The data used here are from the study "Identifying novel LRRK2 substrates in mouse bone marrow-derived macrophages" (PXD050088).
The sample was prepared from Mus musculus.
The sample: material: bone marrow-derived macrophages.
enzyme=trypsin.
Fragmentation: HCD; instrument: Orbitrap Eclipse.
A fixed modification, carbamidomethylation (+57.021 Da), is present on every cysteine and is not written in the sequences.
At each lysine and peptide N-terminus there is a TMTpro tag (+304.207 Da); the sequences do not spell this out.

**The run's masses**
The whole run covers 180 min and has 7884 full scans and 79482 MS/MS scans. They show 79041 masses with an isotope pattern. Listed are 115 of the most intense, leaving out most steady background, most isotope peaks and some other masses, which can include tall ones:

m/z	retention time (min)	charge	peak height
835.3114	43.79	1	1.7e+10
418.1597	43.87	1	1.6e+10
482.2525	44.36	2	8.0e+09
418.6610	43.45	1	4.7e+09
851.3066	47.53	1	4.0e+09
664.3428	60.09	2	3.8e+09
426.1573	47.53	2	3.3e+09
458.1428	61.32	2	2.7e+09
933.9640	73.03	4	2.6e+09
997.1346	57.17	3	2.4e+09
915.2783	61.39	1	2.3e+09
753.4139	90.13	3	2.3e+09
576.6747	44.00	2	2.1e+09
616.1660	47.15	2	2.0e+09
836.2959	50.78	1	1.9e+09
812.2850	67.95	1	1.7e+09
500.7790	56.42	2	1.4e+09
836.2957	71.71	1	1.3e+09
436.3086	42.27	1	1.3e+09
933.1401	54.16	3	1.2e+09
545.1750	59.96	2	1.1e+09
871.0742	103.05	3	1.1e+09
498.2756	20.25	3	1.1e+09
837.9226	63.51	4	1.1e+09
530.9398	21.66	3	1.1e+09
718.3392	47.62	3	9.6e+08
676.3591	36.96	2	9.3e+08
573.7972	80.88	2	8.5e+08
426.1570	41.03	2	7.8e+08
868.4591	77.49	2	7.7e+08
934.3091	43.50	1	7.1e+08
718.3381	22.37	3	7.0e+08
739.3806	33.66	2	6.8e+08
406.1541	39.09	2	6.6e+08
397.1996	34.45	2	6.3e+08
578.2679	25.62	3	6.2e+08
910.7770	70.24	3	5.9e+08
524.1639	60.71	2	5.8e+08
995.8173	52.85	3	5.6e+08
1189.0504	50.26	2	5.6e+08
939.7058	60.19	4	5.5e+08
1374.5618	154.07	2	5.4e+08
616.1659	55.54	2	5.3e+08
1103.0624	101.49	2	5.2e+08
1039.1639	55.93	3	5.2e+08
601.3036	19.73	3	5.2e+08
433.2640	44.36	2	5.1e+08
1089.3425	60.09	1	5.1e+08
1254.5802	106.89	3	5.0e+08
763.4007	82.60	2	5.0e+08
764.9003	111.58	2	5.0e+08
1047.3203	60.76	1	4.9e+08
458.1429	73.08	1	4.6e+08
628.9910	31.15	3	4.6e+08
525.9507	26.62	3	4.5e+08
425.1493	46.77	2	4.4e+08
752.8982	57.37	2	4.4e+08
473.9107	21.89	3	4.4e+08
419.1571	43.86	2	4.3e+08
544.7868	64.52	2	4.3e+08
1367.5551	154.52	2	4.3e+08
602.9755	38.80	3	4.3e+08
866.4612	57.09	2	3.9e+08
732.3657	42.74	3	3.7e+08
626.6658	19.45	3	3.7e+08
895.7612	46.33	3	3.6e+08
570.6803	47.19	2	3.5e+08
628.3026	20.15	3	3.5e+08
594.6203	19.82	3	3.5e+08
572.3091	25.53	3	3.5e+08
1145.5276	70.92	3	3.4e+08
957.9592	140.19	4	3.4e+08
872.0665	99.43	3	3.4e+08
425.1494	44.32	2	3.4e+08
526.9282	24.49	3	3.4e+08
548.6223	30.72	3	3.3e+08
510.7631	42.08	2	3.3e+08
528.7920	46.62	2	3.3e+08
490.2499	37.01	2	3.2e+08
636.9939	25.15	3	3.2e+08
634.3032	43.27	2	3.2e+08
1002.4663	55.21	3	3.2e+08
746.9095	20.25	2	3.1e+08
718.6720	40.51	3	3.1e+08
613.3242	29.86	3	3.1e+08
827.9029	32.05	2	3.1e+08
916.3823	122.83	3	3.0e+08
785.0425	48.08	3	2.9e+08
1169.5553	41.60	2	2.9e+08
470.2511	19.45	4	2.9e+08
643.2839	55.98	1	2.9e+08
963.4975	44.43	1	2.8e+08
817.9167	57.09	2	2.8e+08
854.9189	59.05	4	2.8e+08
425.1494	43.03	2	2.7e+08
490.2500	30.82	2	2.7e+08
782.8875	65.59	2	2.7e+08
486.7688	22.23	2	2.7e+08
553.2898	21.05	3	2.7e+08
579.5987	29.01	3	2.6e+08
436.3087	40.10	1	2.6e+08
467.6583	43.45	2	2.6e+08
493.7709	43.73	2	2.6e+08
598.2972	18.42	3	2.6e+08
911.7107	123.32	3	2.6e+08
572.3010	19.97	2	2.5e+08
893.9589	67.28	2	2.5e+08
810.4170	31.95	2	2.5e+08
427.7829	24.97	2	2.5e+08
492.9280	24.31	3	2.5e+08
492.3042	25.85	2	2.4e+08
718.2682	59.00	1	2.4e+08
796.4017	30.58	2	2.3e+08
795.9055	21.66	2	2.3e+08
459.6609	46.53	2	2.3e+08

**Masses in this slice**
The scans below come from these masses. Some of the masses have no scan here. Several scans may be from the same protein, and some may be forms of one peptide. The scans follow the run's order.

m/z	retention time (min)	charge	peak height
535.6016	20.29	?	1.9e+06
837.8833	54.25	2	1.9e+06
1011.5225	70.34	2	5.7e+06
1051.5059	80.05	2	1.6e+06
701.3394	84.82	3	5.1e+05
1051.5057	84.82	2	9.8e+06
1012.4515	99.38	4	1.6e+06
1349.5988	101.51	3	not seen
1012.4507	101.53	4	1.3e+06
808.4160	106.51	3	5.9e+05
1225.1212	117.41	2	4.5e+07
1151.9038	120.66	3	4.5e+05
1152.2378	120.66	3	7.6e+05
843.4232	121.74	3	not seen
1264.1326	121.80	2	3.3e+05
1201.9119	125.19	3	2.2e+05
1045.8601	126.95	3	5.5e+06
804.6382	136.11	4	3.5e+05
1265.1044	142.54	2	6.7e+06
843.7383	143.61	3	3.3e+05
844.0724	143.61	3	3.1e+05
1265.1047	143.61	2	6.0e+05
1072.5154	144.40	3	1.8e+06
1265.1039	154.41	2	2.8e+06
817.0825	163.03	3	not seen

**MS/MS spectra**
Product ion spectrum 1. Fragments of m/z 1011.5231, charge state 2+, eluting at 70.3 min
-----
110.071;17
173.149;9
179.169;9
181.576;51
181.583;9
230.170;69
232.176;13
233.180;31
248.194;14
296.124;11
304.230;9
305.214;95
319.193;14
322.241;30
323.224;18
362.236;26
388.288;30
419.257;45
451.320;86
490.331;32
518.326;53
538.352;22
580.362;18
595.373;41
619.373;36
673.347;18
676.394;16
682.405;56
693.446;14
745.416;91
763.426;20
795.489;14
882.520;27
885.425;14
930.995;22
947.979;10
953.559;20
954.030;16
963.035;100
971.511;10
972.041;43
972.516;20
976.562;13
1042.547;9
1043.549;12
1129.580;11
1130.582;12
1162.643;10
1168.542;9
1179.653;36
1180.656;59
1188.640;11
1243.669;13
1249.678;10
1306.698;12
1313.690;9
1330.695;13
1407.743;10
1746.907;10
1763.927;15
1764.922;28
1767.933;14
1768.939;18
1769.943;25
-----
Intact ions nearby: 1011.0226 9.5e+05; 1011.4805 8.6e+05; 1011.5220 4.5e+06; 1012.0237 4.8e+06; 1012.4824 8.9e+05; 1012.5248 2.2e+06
Explained peaks:
305.214,whole tag
362.236,b1
419.257,b2
451.320,y1
490.331,a3
518.326,b3
538.352,y2
595.373,y3
619.373,b4
676.394,b5
682.405,y4
745.416,b6-H3PO4
795.489,y5
882.520,y6
953.559,y7
971.511,b8-H3PO4
1042.547,b9-H3PO4
1043.549,b9-H3PO4 isotope
1129.580,b10-H3PO4
1130.582,b10-H3PO4 isotope
1179.653,y9
Candidates:
- GGVTGS(+79.97)PEASISGSK, probability 99%
Protein: AHNAK nucleoprotein (Ahnak, E9Q616)

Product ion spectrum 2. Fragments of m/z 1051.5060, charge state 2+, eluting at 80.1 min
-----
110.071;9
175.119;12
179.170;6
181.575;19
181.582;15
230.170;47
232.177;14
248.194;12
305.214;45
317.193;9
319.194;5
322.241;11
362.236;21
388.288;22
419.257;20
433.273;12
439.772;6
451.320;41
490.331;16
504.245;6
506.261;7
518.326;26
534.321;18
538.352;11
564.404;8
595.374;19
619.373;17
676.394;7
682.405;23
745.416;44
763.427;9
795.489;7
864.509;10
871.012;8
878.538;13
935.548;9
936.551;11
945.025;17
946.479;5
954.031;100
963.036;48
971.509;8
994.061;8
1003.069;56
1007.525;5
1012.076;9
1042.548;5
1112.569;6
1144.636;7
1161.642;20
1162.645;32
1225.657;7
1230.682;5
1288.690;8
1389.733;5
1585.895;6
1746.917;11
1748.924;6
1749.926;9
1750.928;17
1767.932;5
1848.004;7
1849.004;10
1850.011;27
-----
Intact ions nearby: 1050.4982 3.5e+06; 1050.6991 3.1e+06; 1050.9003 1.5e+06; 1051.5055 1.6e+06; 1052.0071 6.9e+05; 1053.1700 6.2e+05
Against scan 1, the neutral mass is about 79.97 Da heavier. Shared peaks include that scan's b3, b4, b5, y1, y2, y3, y4 and y5.
Explained peaks:
305.214,whole tag
362.236,b1
419.257,b2
451.320,y1
490.331,a3
518.326,b3
538.352,y2
595.374,y3
619.373,b4
676.394,b5
682.405,y4
745.416,b6-H3PO4
795.489,y5
864.509,y6-H3PO4
935.548,y7-H3PO4
971.509,b8-H3PO4
1042.548,b9-H3PO4
1161.642,y9-H3PO4
Candidates:
- GGVTGS(+79.97)PEAS(+79.97)ISGSK, probability 99%
Protein: AHNAK nucleoprotein (Ahnak, E9Q616)

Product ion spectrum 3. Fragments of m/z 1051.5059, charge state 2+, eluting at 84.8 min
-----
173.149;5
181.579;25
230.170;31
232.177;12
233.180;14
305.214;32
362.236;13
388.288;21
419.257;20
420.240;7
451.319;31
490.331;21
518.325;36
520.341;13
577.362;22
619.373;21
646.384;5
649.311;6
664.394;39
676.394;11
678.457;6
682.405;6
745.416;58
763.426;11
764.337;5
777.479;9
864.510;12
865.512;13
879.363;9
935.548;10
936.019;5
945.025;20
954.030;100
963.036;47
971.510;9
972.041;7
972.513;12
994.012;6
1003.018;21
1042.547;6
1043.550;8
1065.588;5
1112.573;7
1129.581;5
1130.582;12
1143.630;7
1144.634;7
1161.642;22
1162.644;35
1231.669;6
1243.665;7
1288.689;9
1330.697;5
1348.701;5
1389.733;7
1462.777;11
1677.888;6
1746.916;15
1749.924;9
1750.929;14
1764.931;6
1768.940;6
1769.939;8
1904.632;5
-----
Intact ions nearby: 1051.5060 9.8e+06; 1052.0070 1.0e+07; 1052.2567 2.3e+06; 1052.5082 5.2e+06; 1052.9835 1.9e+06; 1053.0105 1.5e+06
The same precursor as scan 2, but 5 min later. A modification may sit on another residue here, which would move the fragments between the two sites. The peaks in common include that scan's b1, b2, b3, b4, b5 and y1.
Explained peaks:
305.214,whole tag
362.236,b1
419.257,b2
451.319,y1
490.331,a3
518.325,b3
520.341,y2-H3PO4
577.362,y3-H3PO4
619.373,b4
664.394,y4-H3PO4
676.394,b5
745.416,b6-H3PO4
777.479,y5-H3PO4
864.510,y6-H3PO4
865.512,y6-H3PO4 isotope
935.548,y7-H3PO4
971.510,b8-H3PO4
1042.547,b9-H3PO4
1043.550,b9-H3PO4 isotope
1129.581,b10-H3PO4
1161.642,y9-H3PO4
Candidates:
- GGVTGS(+79.97)PEASISGS(+79.97)K, probability 98%
Protein: AHNAK nucleoprotein (Ahnak, E9Q616)

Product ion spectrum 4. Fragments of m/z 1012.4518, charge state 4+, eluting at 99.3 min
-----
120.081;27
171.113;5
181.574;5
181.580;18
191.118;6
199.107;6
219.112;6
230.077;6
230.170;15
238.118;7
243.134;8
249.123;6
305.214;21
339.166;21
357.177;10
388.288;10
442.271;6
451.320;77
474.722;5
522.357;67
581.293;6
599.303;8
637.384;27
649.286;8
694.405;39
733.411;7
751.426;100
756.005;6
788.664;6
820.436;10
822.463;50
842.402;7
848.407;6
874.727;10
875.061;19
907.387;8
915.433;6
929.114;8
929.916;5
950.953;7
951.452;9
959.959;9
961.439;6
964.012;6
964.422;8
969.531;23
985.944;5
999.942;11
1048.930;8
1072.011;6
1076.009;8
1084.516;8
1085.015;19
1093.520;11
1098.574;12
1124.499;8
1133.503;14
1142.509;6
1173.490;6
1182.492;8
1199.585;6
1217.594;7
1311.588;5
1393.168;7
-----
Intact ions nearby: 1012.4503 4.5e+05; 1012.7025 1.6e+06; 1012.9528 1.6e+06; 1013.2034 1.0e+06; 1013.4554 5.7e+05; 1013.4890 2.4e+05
Explained peaks:
120.081,immonium F
171.113,int(TP-CO)
191.118,int(FA-CO)
199.107,int(TP)
219.112,int(FA)
230.077,int(GGD)
243.134,int(LE)
305.214,whole tag
357.177,int(APST)
442.271,b1
451.320,y1
474.722,b5-H3PO4(2+)
522.357,y2
599.303,int(PTGTLE)
637.384,y3
649.286,b8-H3PO4(2+)
694.405,y4
733.411,y5-H2O
751.426,y5
822.463,y6
929.916,b12-H3PO4(2+)
969.531,y7
1048.930,b14-H3PO4(2+)
1098.574,y8
Candidates:
- HRS(+79.97)NS(+79.97)FSDEREFS(+79.97)APSTPTGTLEFAGGDAK, probability 50%
- HRS(+79.97)NS(+79.97)FSDEREFSAPST(+79.97)PTGTLEFAGGDAK, probability 10%
- HRS(+79.97)NS(+79.97)FSDEREFSAPS(+79.97)TPTGTLEFAGGDAK, probability 5%
Protein: AHNAK nucleoprotein (Ahnak, E9Q616), if the peptide is right

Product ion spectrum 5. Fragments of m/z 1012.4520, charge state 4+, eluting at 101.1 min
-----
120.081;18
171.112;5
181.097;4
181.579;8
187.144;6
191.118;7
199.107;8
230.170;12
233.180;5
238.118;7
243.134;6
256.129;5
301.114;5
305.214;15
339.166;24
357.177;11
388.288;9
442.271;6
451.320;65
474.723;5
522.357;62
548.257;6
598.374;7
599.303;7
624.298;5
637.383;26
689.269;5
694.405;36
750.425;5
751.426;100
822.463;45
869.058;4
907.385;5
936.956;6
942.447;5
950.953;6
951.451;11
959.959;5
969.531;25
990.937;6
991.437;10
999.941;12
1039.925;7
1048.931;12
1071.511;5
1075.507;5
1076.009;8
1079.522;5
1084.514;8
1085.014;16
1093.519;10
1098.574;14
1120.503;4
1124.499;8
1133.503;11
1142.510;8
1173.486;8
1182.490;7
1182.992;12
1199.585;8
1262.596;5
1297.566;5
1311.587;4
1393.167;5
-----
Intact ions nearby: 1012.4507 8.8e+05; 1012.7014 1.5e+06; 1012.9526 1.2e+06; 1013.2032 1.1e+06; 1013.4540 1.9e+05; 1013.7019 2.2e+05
Explained peaks:
120.081,immonium F
171.112,int(TP-CO)
181.097,int(TP-H2O)
199.107,int(TP)
238.118,int(SAP-H2O)
243.134,int(LE)
256.129,int(SAP)
301.114,int(AGGD)
305.214,whole tag
357.177,int(APST)
442.271,b1
451.320,y1
474.723,b5-H3PO4(2+)
522.357,y2
548.257,b6-H3PO4(2+)
598.374,b2
599.303,int(PTGTLE)
637.383,y3
689.269,b8-H3PO4(2+)
694.405,y4
751.426,y5
822.463,y6
969.531,y7
1048.931,b14-H3PO4(2+)
1098.574,y8
Candidates:
- HRS(+79.97)NS(+79.97)FS(+79.97)DEREFSAPSTPTGTLEFAGGDAK, probability 70%
- HRS(+79.97)NS(+79.97)FSDEREFS(+79.97)APSTPTGTLEFAGGDAK, probability 10%
Protein: AHNAK nucleoprotein (Ahnak, E9Q616), if the peptide is right

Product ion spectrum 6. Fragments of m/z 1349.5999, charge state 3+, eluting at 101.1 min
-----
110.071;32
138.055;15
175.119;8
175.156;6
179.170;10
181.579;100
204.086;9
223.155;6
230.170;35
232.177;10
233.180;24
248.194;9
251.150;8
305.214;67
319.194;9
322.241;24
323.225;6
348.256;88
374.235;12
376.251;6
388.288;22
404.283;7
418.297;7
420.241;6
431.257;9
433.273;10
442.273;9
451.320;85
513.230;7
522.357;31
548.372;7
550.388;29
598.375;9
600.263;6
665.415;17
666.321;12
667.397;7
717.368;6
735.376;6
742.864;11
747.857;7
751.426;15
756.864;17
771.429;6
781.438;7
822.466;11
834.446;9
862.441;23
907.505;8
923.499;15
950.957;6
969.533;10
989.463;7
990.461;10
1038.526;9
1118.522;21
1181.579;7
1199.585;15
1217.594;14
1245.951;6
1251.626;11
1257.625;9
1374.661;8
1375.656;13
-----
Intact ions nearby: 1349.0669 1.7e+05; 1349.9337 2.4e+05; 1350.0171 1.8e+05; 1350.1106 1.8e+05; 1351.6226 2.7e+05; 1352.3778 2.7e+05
Explained peaks: none made
Candidates: not identified

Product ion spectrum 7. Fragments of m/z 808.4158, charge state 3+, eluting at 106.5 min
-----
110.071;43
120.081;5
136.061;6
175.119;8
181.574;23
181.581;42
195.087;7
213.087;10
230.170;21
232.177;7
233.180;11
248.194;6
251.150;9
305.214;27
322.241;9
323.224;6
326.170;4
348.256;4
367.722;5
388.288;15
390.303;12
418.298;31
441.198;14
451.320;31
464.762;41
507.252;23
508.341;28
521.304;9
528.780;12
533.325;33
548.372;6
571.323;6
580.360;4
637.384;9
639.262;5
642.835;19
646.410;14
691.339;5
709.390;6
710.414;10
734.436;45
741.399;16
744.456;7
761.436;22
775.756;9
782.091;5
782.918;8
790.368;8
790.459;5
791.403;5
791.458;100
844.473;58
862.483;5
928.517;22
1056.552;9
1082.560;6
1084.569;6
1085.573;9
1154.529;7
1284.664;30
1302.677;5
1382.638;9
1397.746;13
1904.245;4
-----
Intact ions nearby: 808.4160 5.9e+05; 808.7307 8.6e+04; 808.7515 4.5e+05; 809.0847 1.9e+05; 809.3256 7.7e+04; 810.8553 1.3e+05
Explained peaks:
110.071,immonium H
195.087,int(HG)
213.087,int(PD)
251.150,int(IH)
305.214,whole tag
326.170,int(PDI)
367.722,y4(2+)
390.303,a1
418.298,b1
441.198,int(PDID)
451.320,y1
464.762,y6(2+)
508.341,y2
521.304,y7(2+)
533.325,b2
637.384,y3
646.410,b3
691.339,int(PDIDIH)
734.436,y4
741.399,y11(2+)
761.436,b4
775.756,p-H3PO4(3+)
782.918,y12-H3PO4(2+)
791.458,y5
844.473,b5-H3PO4
928.517,y6
1056.552,b7-H3PO4
1154.529,b7
1284.664,b9-H3PO4
1382.638,b9
1397.746,b10-H3PO4
Candidates:
- LDIDT(+79.97)PDIDIHGPEGK, probability 99%
Protein: AHNAK nucleoprotein (Ahnak, E9Q616)

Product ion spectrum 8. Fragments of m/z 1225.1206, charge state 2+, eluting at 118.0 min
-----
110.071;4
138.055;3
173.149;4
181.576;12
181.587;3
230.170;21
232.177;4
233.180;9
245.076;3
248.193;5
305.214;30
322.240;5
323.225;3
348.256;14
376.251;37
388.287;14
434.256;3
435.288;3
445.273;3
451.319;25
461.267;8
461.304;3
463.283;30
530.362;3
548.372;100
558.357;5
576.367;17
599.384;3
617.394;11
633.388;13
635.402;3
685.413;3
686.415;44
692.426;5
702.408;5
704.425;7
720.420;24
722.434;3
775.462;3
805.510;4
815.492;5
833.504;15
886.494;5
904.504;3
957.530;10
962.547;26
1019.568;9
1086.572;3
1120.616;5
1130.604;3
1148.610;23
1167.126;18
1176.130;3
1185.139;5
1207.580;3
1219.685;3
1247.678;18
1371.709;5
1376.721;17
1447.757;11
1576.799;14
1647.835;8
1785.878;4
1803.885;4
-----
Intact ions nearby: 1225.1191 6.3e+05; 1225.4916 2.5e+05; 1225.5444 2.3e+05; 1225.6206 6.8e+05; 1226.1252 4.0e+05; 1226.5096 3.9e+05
Explained peaks:
305.214,whole tag
348.256,a1
376.251,b1
435.288,a2
445.273,b2-H2O
451.319,y1
463.283,b2
530.362,y2-H2O
548.372,y2
558.357,b3-H2O
576.367,b3
617.394,y3-H3PO4
633.388,b4
692.426,a5
702.408,b5-H2O
704.425,y4-H3PO4
720.420,b5
775.462,y5-H3PO4
805.510,a6
815.492,b6-H2O
833.504,b6
904.504,y6-H3PO4
962.547,b7
1019.568,b8
1120.616,a9
1130.604,b9-H2O
1148.610,b9
1176.130,p-H3PO4(2+)
1219.685,a10
1247.678,b10
1376.721,b11
1447.757,b12
1576.799,b13
1647.835,b14
1803.885,b16-H3PO4
Candidates:
- ASLGSLEGEVEAEASS(+79.97)PK, probability 65%
- ASLGSLEGEVEAEAS(+79.97)SPK, probability 30%
Protein: AHNAK nucleoprotein (Ahnak, E9Q616)

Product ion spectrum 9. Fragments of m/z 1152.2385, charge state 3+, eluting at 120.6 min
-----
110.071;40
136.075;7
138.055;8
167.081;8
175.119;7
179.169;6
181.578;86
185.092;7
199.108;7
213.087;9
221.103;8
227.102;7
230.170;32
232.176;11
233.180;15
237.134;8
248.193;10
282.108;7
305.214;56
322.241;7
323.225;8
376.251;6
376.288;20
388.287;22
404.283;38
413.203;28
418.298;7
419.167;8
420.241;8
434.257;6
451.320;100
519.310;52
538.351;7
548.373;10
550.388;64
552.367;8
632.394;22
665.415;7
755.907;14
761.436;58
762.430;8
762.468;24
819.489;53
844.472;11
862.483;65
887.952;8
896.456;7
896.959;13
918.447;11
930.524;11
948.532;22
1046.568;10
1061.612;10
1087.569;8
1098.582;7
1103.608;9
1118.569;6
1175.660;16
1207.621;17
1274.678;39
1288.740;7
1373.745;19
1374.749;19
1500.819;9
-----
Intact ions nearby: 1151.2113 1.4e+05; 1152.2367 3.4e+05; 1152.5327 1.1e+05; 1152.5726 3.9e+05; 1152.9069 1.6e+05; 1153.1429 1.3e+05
Explained peaks:
110.071,immonium H
167.081,int(PS-H2O)
185.092,int(PS)
199.108,int(TP)
213.087,int(PD)
237.134,int(VH)
305.214,whole tag
376.288,a1
404.283,b1
413.203,int(PSLD)
451.320,y1
519.310,b2
550.388,y2
632.394,b3
665.415,y3
755.907,b11(2+)
761.436,b4
762.468,y4
819.489,y5
844.472,b5-H2O
862.483,b5
930.524,y6-H2O
948.532,y6
1046.568,b7
1061.612,y7
1175.660,y8
1274.678,b9
1288.740,y9
1373.745,b10
1374.749,b10 isotope
1500.819,y11
Candidates:
- VDLETPSLDVHM(+15.99)ES(+79.97)PDINIEGPDVK selected as M+1, probability 99%
Protein: AHNAK nucleoprotein (Ahnak, E9Q616)

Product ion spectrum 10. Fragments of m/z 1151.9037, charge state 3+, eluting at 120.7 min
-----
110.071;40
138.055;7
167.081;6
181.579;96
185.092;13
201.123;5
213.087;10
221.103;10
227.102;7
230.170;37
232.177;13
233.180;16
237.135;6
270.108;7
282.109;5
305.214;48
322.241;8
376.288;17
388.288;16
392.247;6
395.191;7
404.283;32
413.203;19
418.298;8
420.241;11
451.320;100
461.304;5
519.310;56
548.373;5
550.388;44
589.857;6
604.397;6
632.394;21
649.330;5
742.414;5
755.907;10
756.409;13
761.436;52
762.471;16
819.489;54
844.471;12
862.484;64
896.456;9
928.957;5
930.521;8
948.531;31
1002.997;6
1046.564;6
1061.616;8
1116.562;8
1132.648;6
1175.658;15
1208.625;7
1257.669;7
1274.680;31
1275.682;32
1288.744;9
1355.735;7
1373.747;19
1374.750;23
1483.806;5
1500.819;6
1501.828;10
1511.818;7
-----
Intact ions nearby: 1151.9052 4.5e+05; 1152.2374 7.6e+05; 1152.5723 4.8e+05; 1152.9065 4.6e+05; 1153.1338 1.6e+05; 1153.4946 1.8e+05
Explained peaks:
110.071,immonium H
167.081,int(PS-H2O)
185.092,int(PS)
201.123,int(SL)
213.087,int(PD)
237.135,int(VH)
270.108,int(GPD)
305.214,whole tag
376.288,a1
404.283,b1
413.203,int(PSLD)
451.320,y1
519.310,b2
550.388,y2
604.397,a3
632.394,b3
649.330,int(PSLDVH)
755.907,b11(2+)
756.409,b11(2+) isotope
761.436,b4
762.471,y4
819.489,y5
844.471,b5-H2O
862.484,b5
930.521,y6-H2O
948.531,y6
1046.564,b7
1061.616,y7
1175.658,y8
1274.680,b9
1275.682,b9 isotope
1288.744,y9
1355.735,b10-H2O
1373.747,b10
1374.750,b10 isotope
1483.806,y11-NH3
1500.819,y11
1501.828,y11 isotope
Candidates:
- VDLETPSLDVHM(+15.99)ES(+79.97)PDINIEGPDVK, probability 99%
Protein: AHNAK nucleoprotein (Ahnak, E9Q616)

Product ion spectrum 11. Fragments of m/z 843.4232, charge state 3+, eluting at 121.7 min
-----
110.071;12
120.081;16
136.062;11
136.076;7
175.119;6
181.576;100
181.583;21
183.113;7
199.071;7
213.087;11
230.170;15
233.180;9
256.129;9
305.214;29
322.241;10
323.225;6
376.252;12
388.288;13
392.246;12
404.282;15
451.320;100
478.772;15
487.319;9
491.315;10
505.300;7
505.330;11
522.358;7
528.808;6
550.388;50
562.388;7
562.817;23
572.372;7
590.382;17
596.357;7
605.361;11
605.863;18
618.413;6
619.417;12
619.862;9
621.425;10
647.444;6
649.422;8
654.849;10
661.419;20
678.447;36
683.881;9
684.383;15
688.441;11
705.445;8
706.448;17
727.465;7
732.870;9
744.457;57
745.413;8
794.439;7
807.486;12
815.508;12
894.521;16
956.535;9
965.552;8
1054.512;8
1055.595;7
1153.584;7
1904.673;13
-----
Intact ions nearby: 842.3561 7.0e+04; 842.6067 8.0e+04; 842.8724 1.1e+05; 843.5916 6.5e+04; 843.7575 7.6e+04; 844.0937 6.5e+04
Explained peaks:
213.087,int(PD)
305.214,whole tag
404.282,b1
451.320,y1
491.315,b2
550.388,y2
562.388,a3
572.372,b3-H2O
590.382,b3
621.425,y3
661.419,b4
678.447,y4
744.457,b5-H3PO4
807.486,y5
894.521,y6
956.535,b7-H3PO4
965.552,y7
1054.512,b7
1055.595,b8-H3PO4
1153.584,b8
Candidates:
- VSVAT(+79.97)PDVS(+79.97)LEASEGAVK selected as M+1, probability 99%
Protein: AHNAK nucleoprotein (Ahnak, E9Q616)

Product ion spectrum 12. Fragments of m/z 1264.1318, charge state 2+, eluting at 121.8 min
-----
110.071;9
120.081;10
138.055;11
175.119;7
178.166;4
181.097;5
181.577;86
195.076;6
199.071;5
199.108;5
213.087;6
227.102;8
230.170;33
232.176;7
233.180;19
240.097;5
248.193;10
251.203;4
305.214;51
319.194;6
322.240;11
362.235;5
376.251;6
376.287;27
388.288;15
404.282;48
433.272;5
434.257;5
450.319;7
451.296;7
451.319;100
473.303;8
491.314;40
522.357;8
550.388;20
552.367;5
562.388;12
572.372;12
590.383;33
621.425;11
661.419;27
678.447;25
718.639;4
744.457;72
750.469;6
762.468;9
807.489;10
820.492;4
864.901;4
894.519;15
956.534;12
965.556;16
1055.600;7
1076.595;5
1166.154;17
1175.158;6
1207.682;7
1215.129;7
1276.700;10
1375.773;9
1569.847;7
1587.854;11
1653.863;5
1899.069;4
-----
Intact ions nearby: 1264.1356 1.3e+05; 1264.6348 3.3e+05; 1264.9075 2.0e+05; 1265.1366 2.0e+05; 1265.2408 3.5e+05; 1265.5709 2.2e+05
Explained peaks:
213.087,int(PD)
305.214,whole tag
376.287,a1
404.282,b1
451.319,y1
473.303,b2-H2O
491.314,b2
550.388,y2
562.388,a3
572.372,b3-H2O
590.383,b3
621.425,y3
661.419,b4
678.447,y4
744.457,b5-H3PO4
807.489,y5
894.519,y6
956.534,b7-H3PO4
965.556,y7
1055.600,b8-H3PO4
1076.595,y8-H2O
1207.682,y9
1276.700,y10-H3PO4
1375.773,y11-H3PO4
1587.854,y13-H3PO4
Candidates:
- VSVAT(+79.97)PDVS(+79.97)LEASEGAVK, probability 99%
Protein: AHNAK nucleoprotein (Ahnak, E9Q616)

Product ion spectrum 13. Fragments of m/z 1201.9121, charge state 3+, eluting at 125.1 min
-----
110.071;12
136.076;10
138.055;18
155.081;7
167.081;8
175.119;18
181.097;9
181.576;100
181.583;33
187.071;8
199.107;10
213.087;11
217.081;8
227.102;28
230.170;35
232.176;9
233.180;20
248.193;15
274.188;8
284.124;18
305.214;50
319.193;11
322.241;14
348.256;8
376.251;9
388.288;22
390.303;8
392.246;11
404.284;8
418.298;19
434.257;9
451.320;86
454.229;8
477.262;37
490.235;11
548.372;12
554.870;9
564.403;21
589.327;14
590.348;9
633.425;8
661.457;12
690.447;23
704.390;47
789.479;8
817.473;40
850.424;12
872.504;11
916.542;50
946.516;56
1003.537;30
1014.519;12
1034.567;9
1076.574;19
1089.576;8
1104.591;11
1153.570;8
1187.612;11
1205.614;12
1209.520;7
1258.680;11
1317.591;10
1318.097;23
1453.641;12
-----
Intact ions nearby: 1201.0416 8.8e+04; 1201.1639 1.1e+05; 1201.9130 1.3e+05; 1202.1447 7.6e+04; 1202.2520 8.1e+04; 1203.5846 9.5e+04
Explained peaks:
284.124,int(EGP)
305.214,whole tag
451.320,y1
454.229,int(PELN)
477.262,b2
564.403,y2
590.348,b3
633.425,y3-H3PO4
690.447,y4-H3PO4
704.390,b4
789.479,a5
817.473,b5
916.542,y6-H3PO4
946.516,b6
1003.537,b7
1014.519,y6
1076.574,y7-H3PO4
1187.612,b9
1205.614,y8-H3PO4
Candidates:
- GDINIEGPSM(+15.99)NIEGPELNVECPEGS(+79.97)LK selected as M+1, probability 95%
Protein: AHNAK nucleoprotein (Ahnak, E9Q616)

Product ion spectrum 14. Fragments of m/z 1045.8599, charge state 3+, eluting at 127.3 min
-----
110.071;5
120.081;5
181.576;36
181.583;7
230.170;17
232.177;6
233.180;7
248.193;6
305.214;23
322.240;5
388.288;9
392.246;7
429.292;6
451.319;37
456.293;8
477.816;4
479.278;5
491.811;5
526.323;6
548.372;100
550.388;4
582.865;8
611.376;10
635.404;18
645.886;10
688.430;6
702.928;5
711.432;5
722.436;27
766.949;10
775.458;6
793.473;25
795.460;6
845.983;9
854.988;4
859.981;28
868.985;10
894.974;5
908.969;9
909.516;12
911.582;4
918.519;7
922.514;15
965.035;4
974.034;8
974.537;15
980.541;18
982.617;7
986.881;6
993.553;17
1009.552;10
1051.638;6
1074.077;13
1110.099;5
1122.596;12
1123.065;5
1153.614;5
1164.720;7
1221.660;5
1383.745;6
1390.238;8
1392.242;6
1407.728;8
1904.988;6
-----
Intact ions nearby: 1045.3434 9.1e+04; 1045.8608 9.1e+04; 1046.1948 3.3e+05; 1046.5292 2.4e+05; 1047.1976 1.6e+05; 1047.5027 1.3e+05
Explained peaks:
305.214,whole tag
392.246,b1
451.319,y1
456.293,b3(2+)
479.278,b2
491.811,b4(2+)
526.323,b5-H3PO4(2+)
548.372,y2
582.865,b6-H3PO4(2+)
611.376,b7-H3PO4(2+)
635.404,y3
722.436,y4
775.458,y5-H2O
793.473,y5
908.969,b12-H3PO4(2+)
911.582,b3
922.514,y6
982.617,b4
993.553,y7
1051.638,b5-H3PO4
1122.596,y8
1123.065,b16-H3PO4(2+)
1164.720,b6-H3PO4
1221.660,y9
1407.728,y11
Candidates:
- SSKAS(+79.97)LGS(+79.97)LEGEVEAEASSPK, probability 99%
Protein: AHNAK nucleoprotein (Ahnak, E9Q616)

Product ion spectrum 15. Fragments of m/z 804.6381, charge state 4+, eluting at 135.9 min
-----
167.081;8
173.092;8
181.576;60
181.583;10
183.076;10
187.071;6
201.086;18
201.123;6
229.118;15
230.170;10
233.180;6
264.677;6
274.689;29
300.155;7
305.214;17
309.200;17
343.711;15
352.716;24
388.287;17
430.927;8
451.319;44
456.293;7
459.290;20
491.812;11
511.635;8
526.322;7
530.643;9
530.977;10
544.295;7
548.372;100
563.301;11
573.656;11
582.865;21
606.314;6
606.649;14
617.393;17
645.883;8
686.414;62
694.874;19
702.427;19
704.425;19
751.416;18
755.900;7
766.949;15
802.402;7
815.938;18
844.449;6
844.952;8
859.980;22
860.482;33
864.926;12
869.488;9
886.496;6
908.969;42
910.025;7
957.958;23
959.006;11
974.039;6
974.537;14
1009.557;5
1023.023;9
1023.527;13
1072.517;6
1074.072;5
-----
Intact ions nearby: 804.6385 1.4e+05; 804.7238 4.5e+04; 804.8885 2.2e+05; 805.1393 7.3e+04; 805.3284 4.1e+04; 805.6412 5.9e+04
Against scan 14, the neutral mass is about 79.97 Da heavier. The peaks in common include that scan's b3(2+), b4(2+), y1 and y2. Moved by the same mass: scan 14's y4 to 802.402.
Explained peaks:
173.092,int(EA-CO)
183.076,int(EA-H2O)
187.071,int(EG)
201.086,int(EA)
201.123,int(EV-CO)
229.118,int(EV)
274.689,y2(2+)
300.155,int(LEG)
305.214,whole tag
309.200,y3-H3PO4(2+)
352.716,y4-H3PO4(2+)
451.319,y1
456.293,b3(2+)
491.812,b4(2+)
526.322,b5-H3PO4(2+)
548.372,y2
582.865,b6-H3PO4(2+)
617.393,y3-H3PO4
694.874,b8-H3PO4(2+)
704.425,y4-H3PO4
751.416,b9-H3PO4(2+)
802.402,y4
815.938,b10-H3PO4(2+)
844.449,b11-H3PO4(2+)
844.952,b11-H3PO4(2+) isotope
864.926,b10(2+)
908.969,b12-H3PO4(2+)
957.958,b12(2+)
1023.023,b14-H3PO4(2+)
1023.527,b14-H3PO4(2+) isotope
1072.517,p(3+)
Candidates:
- SSKAS(+79.97)LGS(+79.97)LEGEVEAEASS(+79.97)PK, probability 95%
Protein: AHNAK nucleoprotein (Ahnak, E9Q616)

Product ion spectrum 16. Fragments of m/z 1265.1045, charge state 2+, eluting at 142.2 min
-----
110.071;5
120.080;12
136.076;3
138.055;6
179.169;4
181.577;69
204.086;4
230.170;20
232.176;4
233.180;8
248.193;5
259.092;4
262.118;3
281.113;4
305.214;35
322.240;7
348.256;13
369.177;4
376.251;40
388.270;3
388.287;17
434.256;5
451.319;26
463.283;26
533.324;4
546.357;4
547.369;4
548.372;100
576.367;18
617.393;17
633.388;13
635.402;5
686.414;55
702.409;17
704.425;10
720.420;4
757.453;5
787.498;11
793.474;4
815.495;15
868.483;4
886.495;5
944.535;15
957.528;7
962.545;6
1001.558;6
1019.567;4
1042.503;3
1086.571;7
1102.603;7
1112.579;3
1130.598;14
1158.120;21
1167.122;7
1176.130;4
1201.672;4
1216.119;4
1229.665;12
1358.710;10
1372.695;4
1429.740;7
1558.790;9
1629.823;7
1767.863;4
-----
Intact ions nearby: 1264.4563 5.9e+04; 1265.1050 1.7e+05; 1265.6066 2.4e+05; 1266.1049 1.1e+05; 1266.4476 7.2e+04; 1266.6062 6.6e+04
Relative to scan 14, the neutral mass is about 606.36 Da lighter. The peaks in common include that scan's y1 and y2. Shifted by that mass: scan 14's b4 to 376.251 (b1 here).
Explained peaks:
305.214,whole tag
348.256,a1
376.251,b1
451.319,y1
463.283,b2
548.372,y2
576.367,b3
617.393,y3-H3PO4
633.388,b4
702.409,b5-H3PO4
704.425,y4-H3PO4
815.495,b6-H3PO4
944.535,b7-H3PO4
1001.558,b8-H3PO4
1042.503,b7
1130.598,b9-H3PO4
1216.119,p-H3PO4(2+)
1229.665,b10-H3PO4
1358.710,b11-H3PO4
1429.740,b12-H3PO4
1558.790,b13-H3PO4
1629.823,b14-H3PO4
Candidates:
- ASLGS(+79.97)LEGEVEAEASS(+79.97)PK, probability 55%
- ASLGS(+79.97)LEGEVEAEAS(+79.97)SPK, probability 40%
Protein: AHNAK nucleoprotein (Ahnak, E9Q616)

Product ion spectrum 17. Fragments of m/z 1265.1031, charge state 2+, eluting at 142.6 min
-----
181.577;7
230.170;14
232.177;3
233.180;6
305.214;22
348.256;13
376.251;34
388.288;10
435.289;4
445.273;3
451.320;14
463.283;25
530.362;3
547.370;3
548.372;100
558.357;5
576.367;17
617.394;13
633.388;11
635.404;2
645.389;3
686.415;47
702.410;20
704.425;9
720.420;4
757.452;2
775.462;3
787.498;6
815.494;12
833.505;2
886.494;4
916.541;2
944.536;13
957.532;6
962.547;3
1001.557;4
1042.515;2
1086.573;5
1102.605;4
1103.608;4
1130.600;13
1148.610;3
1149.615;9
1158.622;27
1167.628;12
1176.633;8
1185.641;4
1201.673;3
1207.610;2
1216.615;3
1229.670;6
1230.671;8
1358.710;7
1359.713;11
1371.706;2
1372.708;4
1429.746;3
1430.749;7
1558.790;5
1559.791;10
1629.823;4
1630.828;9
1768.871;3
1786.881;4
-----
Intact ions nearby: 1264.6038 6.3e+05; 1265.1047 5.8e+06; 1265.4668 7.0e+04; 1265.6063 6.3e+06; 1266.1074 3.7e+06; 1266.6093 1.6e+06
Against scan 14, the neutral mass is about 606.37 Da lighter. Shared peaks include scan 14's y1 and y2. Moved by the same mass: scan 14's b4 to 376.251 (b1 here).
Explained peaks:
305.214,whole tag
348.256,a1
376.251,b1
435.289,a2
445.273,b2-H2O
451.320,y1
463.283,b2
530.362,y2-H2O
548.372,y2
558.357,b3-H2O
576.367,b3
617.394,y3-H3PO4
633.388,b4
702.410,b5-H3PO4
704.425,y4-H3PO4
775.462,y5-H3PO4
815.494,b6-H3PO4
944.536,b7-H3PO4
1001.557,b8-H3PO4
1042.515,b7
1130.600,b9-H3PO4
1229.670,b10-H3PO4
1230.671,b10-H3PO4 isotope
1358.710,b11-H3PO4
1429.746,b12-H3PO4
1558.790,b13-H3PO4
1629.823,b14-H3PO4
Candidates:
- ASLGS(+79.97)LEGEVEAEASS(+79.97)PK, probability 75%
- ASLGS(+79.97)LEGEVEAEAS(+79.97)SPK, probability 25%
Protein: AHNAK nucleoprotein (Ahnak, E9Q616)

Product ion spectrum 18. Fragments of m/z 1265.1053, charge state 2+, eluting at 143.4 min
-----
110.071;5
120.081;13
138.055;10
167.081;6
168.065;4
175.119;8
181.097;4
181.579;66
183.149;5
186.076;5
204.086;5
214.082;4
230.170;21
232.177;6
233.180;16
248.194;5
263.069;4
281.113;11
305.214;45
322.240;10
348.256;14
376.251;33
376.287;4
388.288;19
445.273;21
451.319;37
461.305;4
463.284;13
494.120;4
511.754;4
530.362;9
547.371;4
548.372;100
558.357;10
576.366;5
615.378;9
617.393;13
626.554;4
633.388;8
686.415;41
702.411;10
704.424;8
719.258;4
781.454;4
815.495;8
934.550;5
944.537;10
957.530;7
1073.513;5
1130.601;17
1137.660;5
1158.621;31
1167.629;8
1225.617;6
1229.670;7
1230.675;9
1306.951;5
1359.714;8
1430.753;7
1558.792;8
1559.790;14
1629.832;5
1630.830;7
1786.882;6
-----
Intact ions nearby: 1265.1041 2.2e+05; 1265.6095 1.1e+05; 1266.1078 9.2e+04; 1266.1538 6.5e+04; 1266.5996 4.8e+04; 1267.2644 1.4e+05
Against scan 14, this peptide measures about 606.36 Da lighter. The peaks in common include scan 14's y1 and y2. Moved by the same mass: that scan's b4 to 376.251 (b1 here).
Explained peaks:
305.214,whole tag
348.256,a1
376.251,b1
445.273,b2-H2O
451.319,y1
463.284,b2
530.362,y2-H2O
548.372,y2
558.357,b3-H2O
576.366,b3
615.378,b4-H2O
617.393,y3-H3PO4
633.388,b4
702.411,b5-H3PO4
704.424,y4-H3PO4
815.495,b6-H3PO4
944.537,b7-H3PO4
1073.513,y7
1130.601,b9-H3PO4
1229.670,b10-H3PO4
1230.675,b10-H3PO4 isotope
1558.792,b13-H3PO4
1559.790,b13-H3PO4 isotope
1629.832,b14-H3PO4
1630.830,b14-H3PO4 isotope
Candidates:
- ASLGS(+79.97)LEGEVEAEASS(+79.97)PK, probability 95%
Protein: AHNAK nucleoprotein (Ahnak, E9Q616)

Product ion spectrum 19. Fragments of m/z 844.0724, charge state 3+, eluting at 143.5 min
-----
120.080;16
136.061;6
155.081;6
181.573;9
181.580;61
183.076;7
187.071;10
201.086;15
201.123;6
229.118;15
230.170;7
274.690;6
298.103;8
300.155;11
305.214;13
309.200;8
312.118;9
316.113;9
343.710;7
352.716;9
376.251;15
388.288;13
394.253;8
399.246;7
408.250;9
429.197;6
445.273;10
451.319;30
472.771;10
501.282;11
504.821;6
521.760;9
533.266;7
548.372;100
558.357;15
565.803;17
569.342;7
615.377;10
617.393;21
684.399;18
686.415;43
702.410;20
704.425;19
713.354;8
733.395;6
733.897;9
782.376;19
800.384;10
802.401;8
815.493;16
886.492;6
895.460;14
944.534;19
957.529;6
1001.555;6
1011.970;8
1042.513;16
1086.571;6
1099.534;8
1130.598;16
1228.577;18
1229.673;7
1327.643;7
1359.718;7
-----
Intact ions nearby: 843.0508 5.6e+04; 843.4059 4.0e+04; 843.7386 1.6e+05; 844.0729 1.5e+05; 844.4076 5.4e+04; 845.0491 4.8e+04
Explained peaks:
183.076,int(EA-H2O)
187.071,int(EG)
201.086,int(EA)
201.123,int(SL)
229.118,int(EV)
274.690,y2(2+)
298.103,int(EGE-H2O)
300.155,int(LEG)
305.214,whole tag
309.200,y3-H3PO4(2+)
316.113,int(EGE)
352.716,y4-H3PO4(2+)
376.251,b1
429.197,int(LEGE)
445.273,b2-H3PO4
451.319,y1
548.372,y2
558.357,b3-H3PO4
615.377,b4-H3PO4
617.393,y3-H3PO4
702.410,b5-H3PO4
704.425,y4-H3PO4
713.354,b4
782.376,b5-H2O
800.384,b5
802.401,y4
815.493,b6-H3PO4
895.460,b6-H2O
944.534,b7-H3PO4
1001.555,b8-H3PO4
1042.513,b7
1099.534,b8
1130.598,b9-H3PO4
1228.577,b9
1229.673,b10-H3PO4
1327.643,b10
Candidates:
- AS(+79.97)LGSLEGEVEAEASS(+79.97)PK selected as M+1, probability 98%
Protein: AHNAK nucleoprotein (Ahnak, E9Q616)

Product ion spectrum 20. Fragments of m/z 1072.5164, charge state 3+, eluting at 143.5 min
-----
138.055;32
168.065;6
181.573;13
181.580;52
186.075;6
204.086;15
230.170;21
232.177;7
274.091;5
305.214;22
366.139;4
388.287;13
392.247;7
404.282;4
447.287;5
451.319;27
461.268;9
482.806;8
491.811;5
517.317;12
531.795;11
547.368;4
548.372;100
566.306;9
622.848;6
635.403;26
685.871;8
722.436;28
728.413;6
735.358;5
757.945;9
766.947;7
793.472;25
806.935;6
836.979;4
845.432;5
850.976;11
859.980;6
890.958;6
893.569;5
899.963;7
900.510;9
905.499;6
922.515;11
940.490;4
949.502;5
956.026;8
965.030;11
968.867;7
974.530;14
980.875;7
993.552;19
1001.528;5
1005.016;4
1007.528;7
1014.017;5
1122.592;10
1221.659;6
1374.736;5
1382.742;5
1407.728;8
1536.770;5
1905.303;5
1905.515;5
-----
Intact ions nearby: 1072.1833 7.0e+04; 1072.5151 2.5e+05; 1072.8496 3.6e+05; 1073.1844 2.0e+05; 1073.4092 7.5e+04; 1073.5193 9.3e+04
Compared with scan 14, the neutral mass is about 79.97 Da heavier. Shared peaks include scan 14's y3, y4, y5, y6, y7, y8, y9 and y11. Shifted by that mass, divided by the ion's charge: scan 14's b4(2+) to 531.795.
Explained peaks:
305.214,whole tag
392.247,b1
447.287,b3-H3PO4(2+)
451.319,y1
461.268,b2-H3PO4
482.806,b4-H3PO4(2+)
531.795,b4(2+)
548.372,y2
566.306,b5-H3PO4(2+)
622.848,b6-H3PO4(2+)
635.403,y3
722.436,y4
793.472,y5
893.569,b3-H3PO4
922.515,y6
993.552,y7
1122.592,y8
1221.659,y9
1407.728,y11
1536.770,y12
Candidates:
- SS(+79.97)KAS(+79.97)LGS(+79.97)LEGEVEAEASSPK, probability 90%
- S(+79.97)SKAS(+79.97)LGS(+79.97)LEGEVEAEASSPK, probability 5%
Protein: AHNAK nucleoprotein (Ahnak, E9Q616)

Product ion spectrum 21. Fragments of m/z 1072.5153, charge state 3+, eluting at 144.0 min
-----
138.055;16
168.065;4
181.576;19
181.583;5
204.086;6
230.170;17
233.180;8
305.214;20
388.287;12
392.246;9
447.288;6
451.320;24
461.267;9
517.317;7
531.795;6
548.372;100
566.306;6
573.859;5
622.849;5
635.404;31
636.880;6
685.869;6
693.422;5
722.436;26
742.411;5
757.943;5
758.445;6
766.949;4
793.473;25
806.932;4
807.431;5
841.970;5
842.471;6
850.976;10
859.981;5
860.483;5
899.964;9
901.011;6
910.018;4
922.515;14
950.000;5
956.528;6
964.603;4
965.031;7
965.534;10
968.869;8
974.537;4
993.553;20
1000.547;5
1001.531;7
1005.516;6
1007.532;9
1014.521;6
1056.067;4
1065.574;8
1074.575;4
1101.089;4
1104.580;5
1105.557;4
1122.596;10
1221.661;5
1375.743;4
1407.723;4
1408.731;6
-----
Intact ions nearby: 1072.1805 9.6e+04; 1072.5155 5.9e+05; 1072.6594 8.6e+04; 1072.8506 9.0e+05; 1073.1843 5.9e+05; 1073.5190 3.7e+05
The same precursor as scan 20 and at about the same time. Shared peaks include that scan's y3, y4, y5, y6, y7, y8, y9 and y11.
Explained peaks:
305.214,whole tag
392.246,b1
447.288,b3-H3PO4(2+)
451.320,y1
461.267,b2-H3PO4
531.795,b4(2+)
548.372,y2
566.306,b5-H3PO4(2+)
622.849,b6-H3PO4(2+)
635.404,y3
722.436,y4
793.473,y5
922.515,y6
964.603,b4-H3PO4
993.553,y7
1104.580,y8-H2O
1122.596,y8
1221.661,y9
1407.723,y11
1408.731,y11 isotope
Candidates:
- SS(+79.97)KAS(+79.97)LGS(+79.97)LEGEVEAEASSPK, probability 90%
- S(+79.97)SKAS(+79.97)LGS(+79.97)LEGEVEAEASSPK, probability 10%
Protein: AHNAK nucleoprotein (Ahnak, E9Q616)

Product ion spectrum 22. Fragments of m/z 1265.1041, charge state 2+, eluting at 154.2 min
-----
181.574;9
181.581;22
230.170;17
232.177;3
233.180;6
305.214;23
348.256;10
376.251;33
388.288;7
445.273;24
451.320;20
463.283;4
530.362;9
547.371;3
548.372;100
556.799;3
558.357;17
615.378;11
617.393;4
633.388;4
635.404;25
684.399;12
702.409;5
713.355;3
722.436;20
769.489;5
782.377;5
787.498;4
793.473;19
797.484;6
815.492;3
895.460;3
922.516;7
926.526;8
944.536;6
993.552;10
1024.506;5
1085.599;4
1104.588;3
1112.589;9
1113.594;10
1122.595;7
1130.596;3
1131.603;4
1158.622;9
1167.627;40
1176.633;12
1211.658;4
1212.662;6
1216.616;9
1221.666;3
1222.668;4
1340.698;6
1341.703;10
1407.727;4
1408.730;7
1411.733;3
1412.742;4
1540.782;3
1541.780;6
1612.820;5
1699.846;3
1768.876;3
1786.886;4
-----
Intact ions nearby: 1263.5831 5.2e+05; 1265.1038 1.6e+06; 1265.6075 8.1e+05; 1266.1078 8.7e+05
Same precursor as scan 18, but 11 min later. A modification may sit on another residue here, which would move the fragments between the two sites. Recurring here: that scan's b1, y1 and y2.
Explained peaks:
305.214,whole tag
348.256,a1
376.251,b1
445.273,b2-H3PO4
451.320,y1
530.362,y2-H2O
548.372,y2
558.357,b3-H3PO4
615.378,b4-H3PO4
617.393,y3-H2O
635.404,y3
713.355,b4
722.436,y4
782.377,b5-H3PO4
793.473,y5
895.460,b6-H3PO4
922.516,y6
993.552,y7
1024.506,b7-H3PO4
1104.588,y8-H2O
1122.595,y8
1221.666,y9
1407.727,y11
1408.730,y11 isotope
Candidates:
- AS(+79.97)LGS(+79.97)LEGEVEAEASSPK, probability 99%
Protein: AHNAK nucleoprotein (Ahnak, E9Q616)

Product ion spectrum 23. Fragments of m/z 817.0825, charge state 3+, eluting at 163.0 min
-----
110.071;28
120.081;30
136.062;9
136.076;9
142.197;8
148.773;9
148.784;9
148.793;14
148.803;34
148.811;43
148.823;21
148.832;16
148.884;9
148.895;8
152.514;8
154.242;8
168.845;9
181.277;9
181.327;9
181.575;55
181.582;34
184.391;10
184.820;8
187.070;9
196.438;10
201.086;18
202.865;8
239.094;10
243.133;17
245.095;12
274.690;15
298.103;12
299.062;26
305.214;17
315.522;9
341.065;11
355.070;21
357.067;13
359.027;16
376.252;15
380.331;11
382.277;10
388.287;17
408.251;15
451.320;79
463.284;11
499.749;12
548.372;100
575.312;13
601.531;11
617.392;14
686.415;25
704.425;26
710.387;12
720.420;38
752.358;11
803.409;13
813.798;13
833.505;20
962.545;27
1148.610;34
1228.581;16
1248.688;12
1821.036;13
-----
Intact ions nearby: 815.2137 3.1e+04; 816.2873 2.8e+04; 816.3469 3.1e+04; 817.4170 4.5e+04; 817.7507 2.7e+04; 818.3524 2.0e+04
Against scan 22, this peptide measures about 79.97 Da lighter. Shared peaks include that scan's b1, y1 and y2.
Explained peaks:
274.690,y2(2+)
305.214,whole tag
376.252,b1
451.320,y1
463.284,b2
548.372,y2
617.392,y3-H3PO4
704.425,y4-H3PO4
720.420,b5
833.505,b6
962.545,b7
1148.610,b9
Candidates:
- ASLGSLEGEVEAEASS(+79.97)PK, probability 95%
Protein: AHNAK nucleoprotein (Ahnak, E9Q616)

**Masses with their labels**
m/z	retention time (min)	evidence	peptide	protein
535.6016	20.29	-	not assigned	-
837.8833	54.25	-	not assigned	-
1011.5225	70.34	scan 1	GGVTGS(+79.97)PEASISGSK	Ahnak
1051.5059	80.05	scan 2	GGVTGS(+79.97)PEAS(+79.97)ISGSK	Ahnak
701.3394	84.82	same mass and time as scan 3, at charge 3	GGVTGS(+79.97)PEASISGS(+79.97)K	Ahnak
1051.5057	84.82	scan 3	GGVTGS(+79.97)PEASISGS(+79.97)K	Ahnak
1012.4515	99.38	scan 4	HRS(+79.97)NS(+79.97)FSDEREFS(+79.97)APSTPTGTLEFAGGDAK (uncertain)	Ahnak, if the peptide is right
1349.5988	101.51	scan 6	not assigned	-
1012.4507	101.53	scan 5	HRS(+79.97)NS(+79.97)FS(+79.97)DEREFSAPSTPTGTLEFAGGDAK (uncertain)	Ahnak, if the peptide is right
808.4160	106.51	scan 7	LDIDT(+79.97)PDIDIHGPEGK	Ahnak
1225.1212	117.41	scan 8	ASLGSLEGEVEAEASS(+79.97)PK (site uncertain)	Ahnak
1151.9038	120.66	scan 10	VDLETPSLDVHM(+15.99)ES(+79.97)PDINIEGPDVK	Ahnak
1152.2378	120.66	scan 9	VDLETPSLDVHM(+15.99)ES(+79.97)PDINIEGPDVK selected as M+1	Ahnak
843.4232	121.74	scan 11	VSVAT(+79.97)PDVS(+79.97)LEASEGAVK selected as M+1	Ahnak
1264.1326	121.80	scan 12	VSVAT(+79.97)PDVS(+79.97)LEASEGAVK	Ahnak
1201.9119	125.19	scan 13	GDINIEGPSM(+15.99)NIEGPELNVECPEGS(+79.97)LK selected as M+1	Ahnak
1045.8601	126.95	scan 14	SSKAS(+79.97)LGS(+79.97)LEGEVEAEASSPK	Ahnak
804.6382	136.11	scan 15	SSKAS(+79.97)LGS(+79.97)LEGEVEAEASS(+79.97)PK	Ahnak
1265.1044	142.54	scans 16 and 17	ASLGS(+79.97)LEGEVEAEASS(+79.97)PK (site uncertain)	Ahnak
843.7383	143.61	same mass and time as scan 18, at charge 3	ASLGS(+79.97)LEGEVEAEASS(+79.97)PK	Ahnak
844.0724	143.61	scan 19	AS(+79.97)LGSLEGEVEAEASS(+79.97)PK selected as M+1	Ahnak
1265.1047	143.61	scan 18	ASLGS(+79.97)LEGEVEAEASS(+79.97)PK	Ahnak
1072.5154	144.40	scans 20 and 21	SS(+79.97)KAS(+79.97)LGS(+79.97)LEGEVEAEASSPK (site uncertain)	Ahnak
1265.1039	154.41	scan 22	AS(+79.97)LGS(+79.97)LEGEVEAEASSPK	Ahnak
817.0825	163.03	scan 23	ASLGSLEGEVEAEASS(+79.97)PK	Ahnak

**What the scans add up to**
- Scans 1, 2, 3, 7, 8, 9, 10, 11, 12, 13, 14, 15, 16, 17, 18, 19, 20, 21, 22 and 23: 7 peptides of AHNAK nucleoprotein (Ahnak, E9Q616). These scans cover residues 3229-3255, 4338-4353, 4727-4751, 5165-5182, 5499-5513 and 5518-5538 of its 5656 residues. Scans 4 and 5 may belong here too.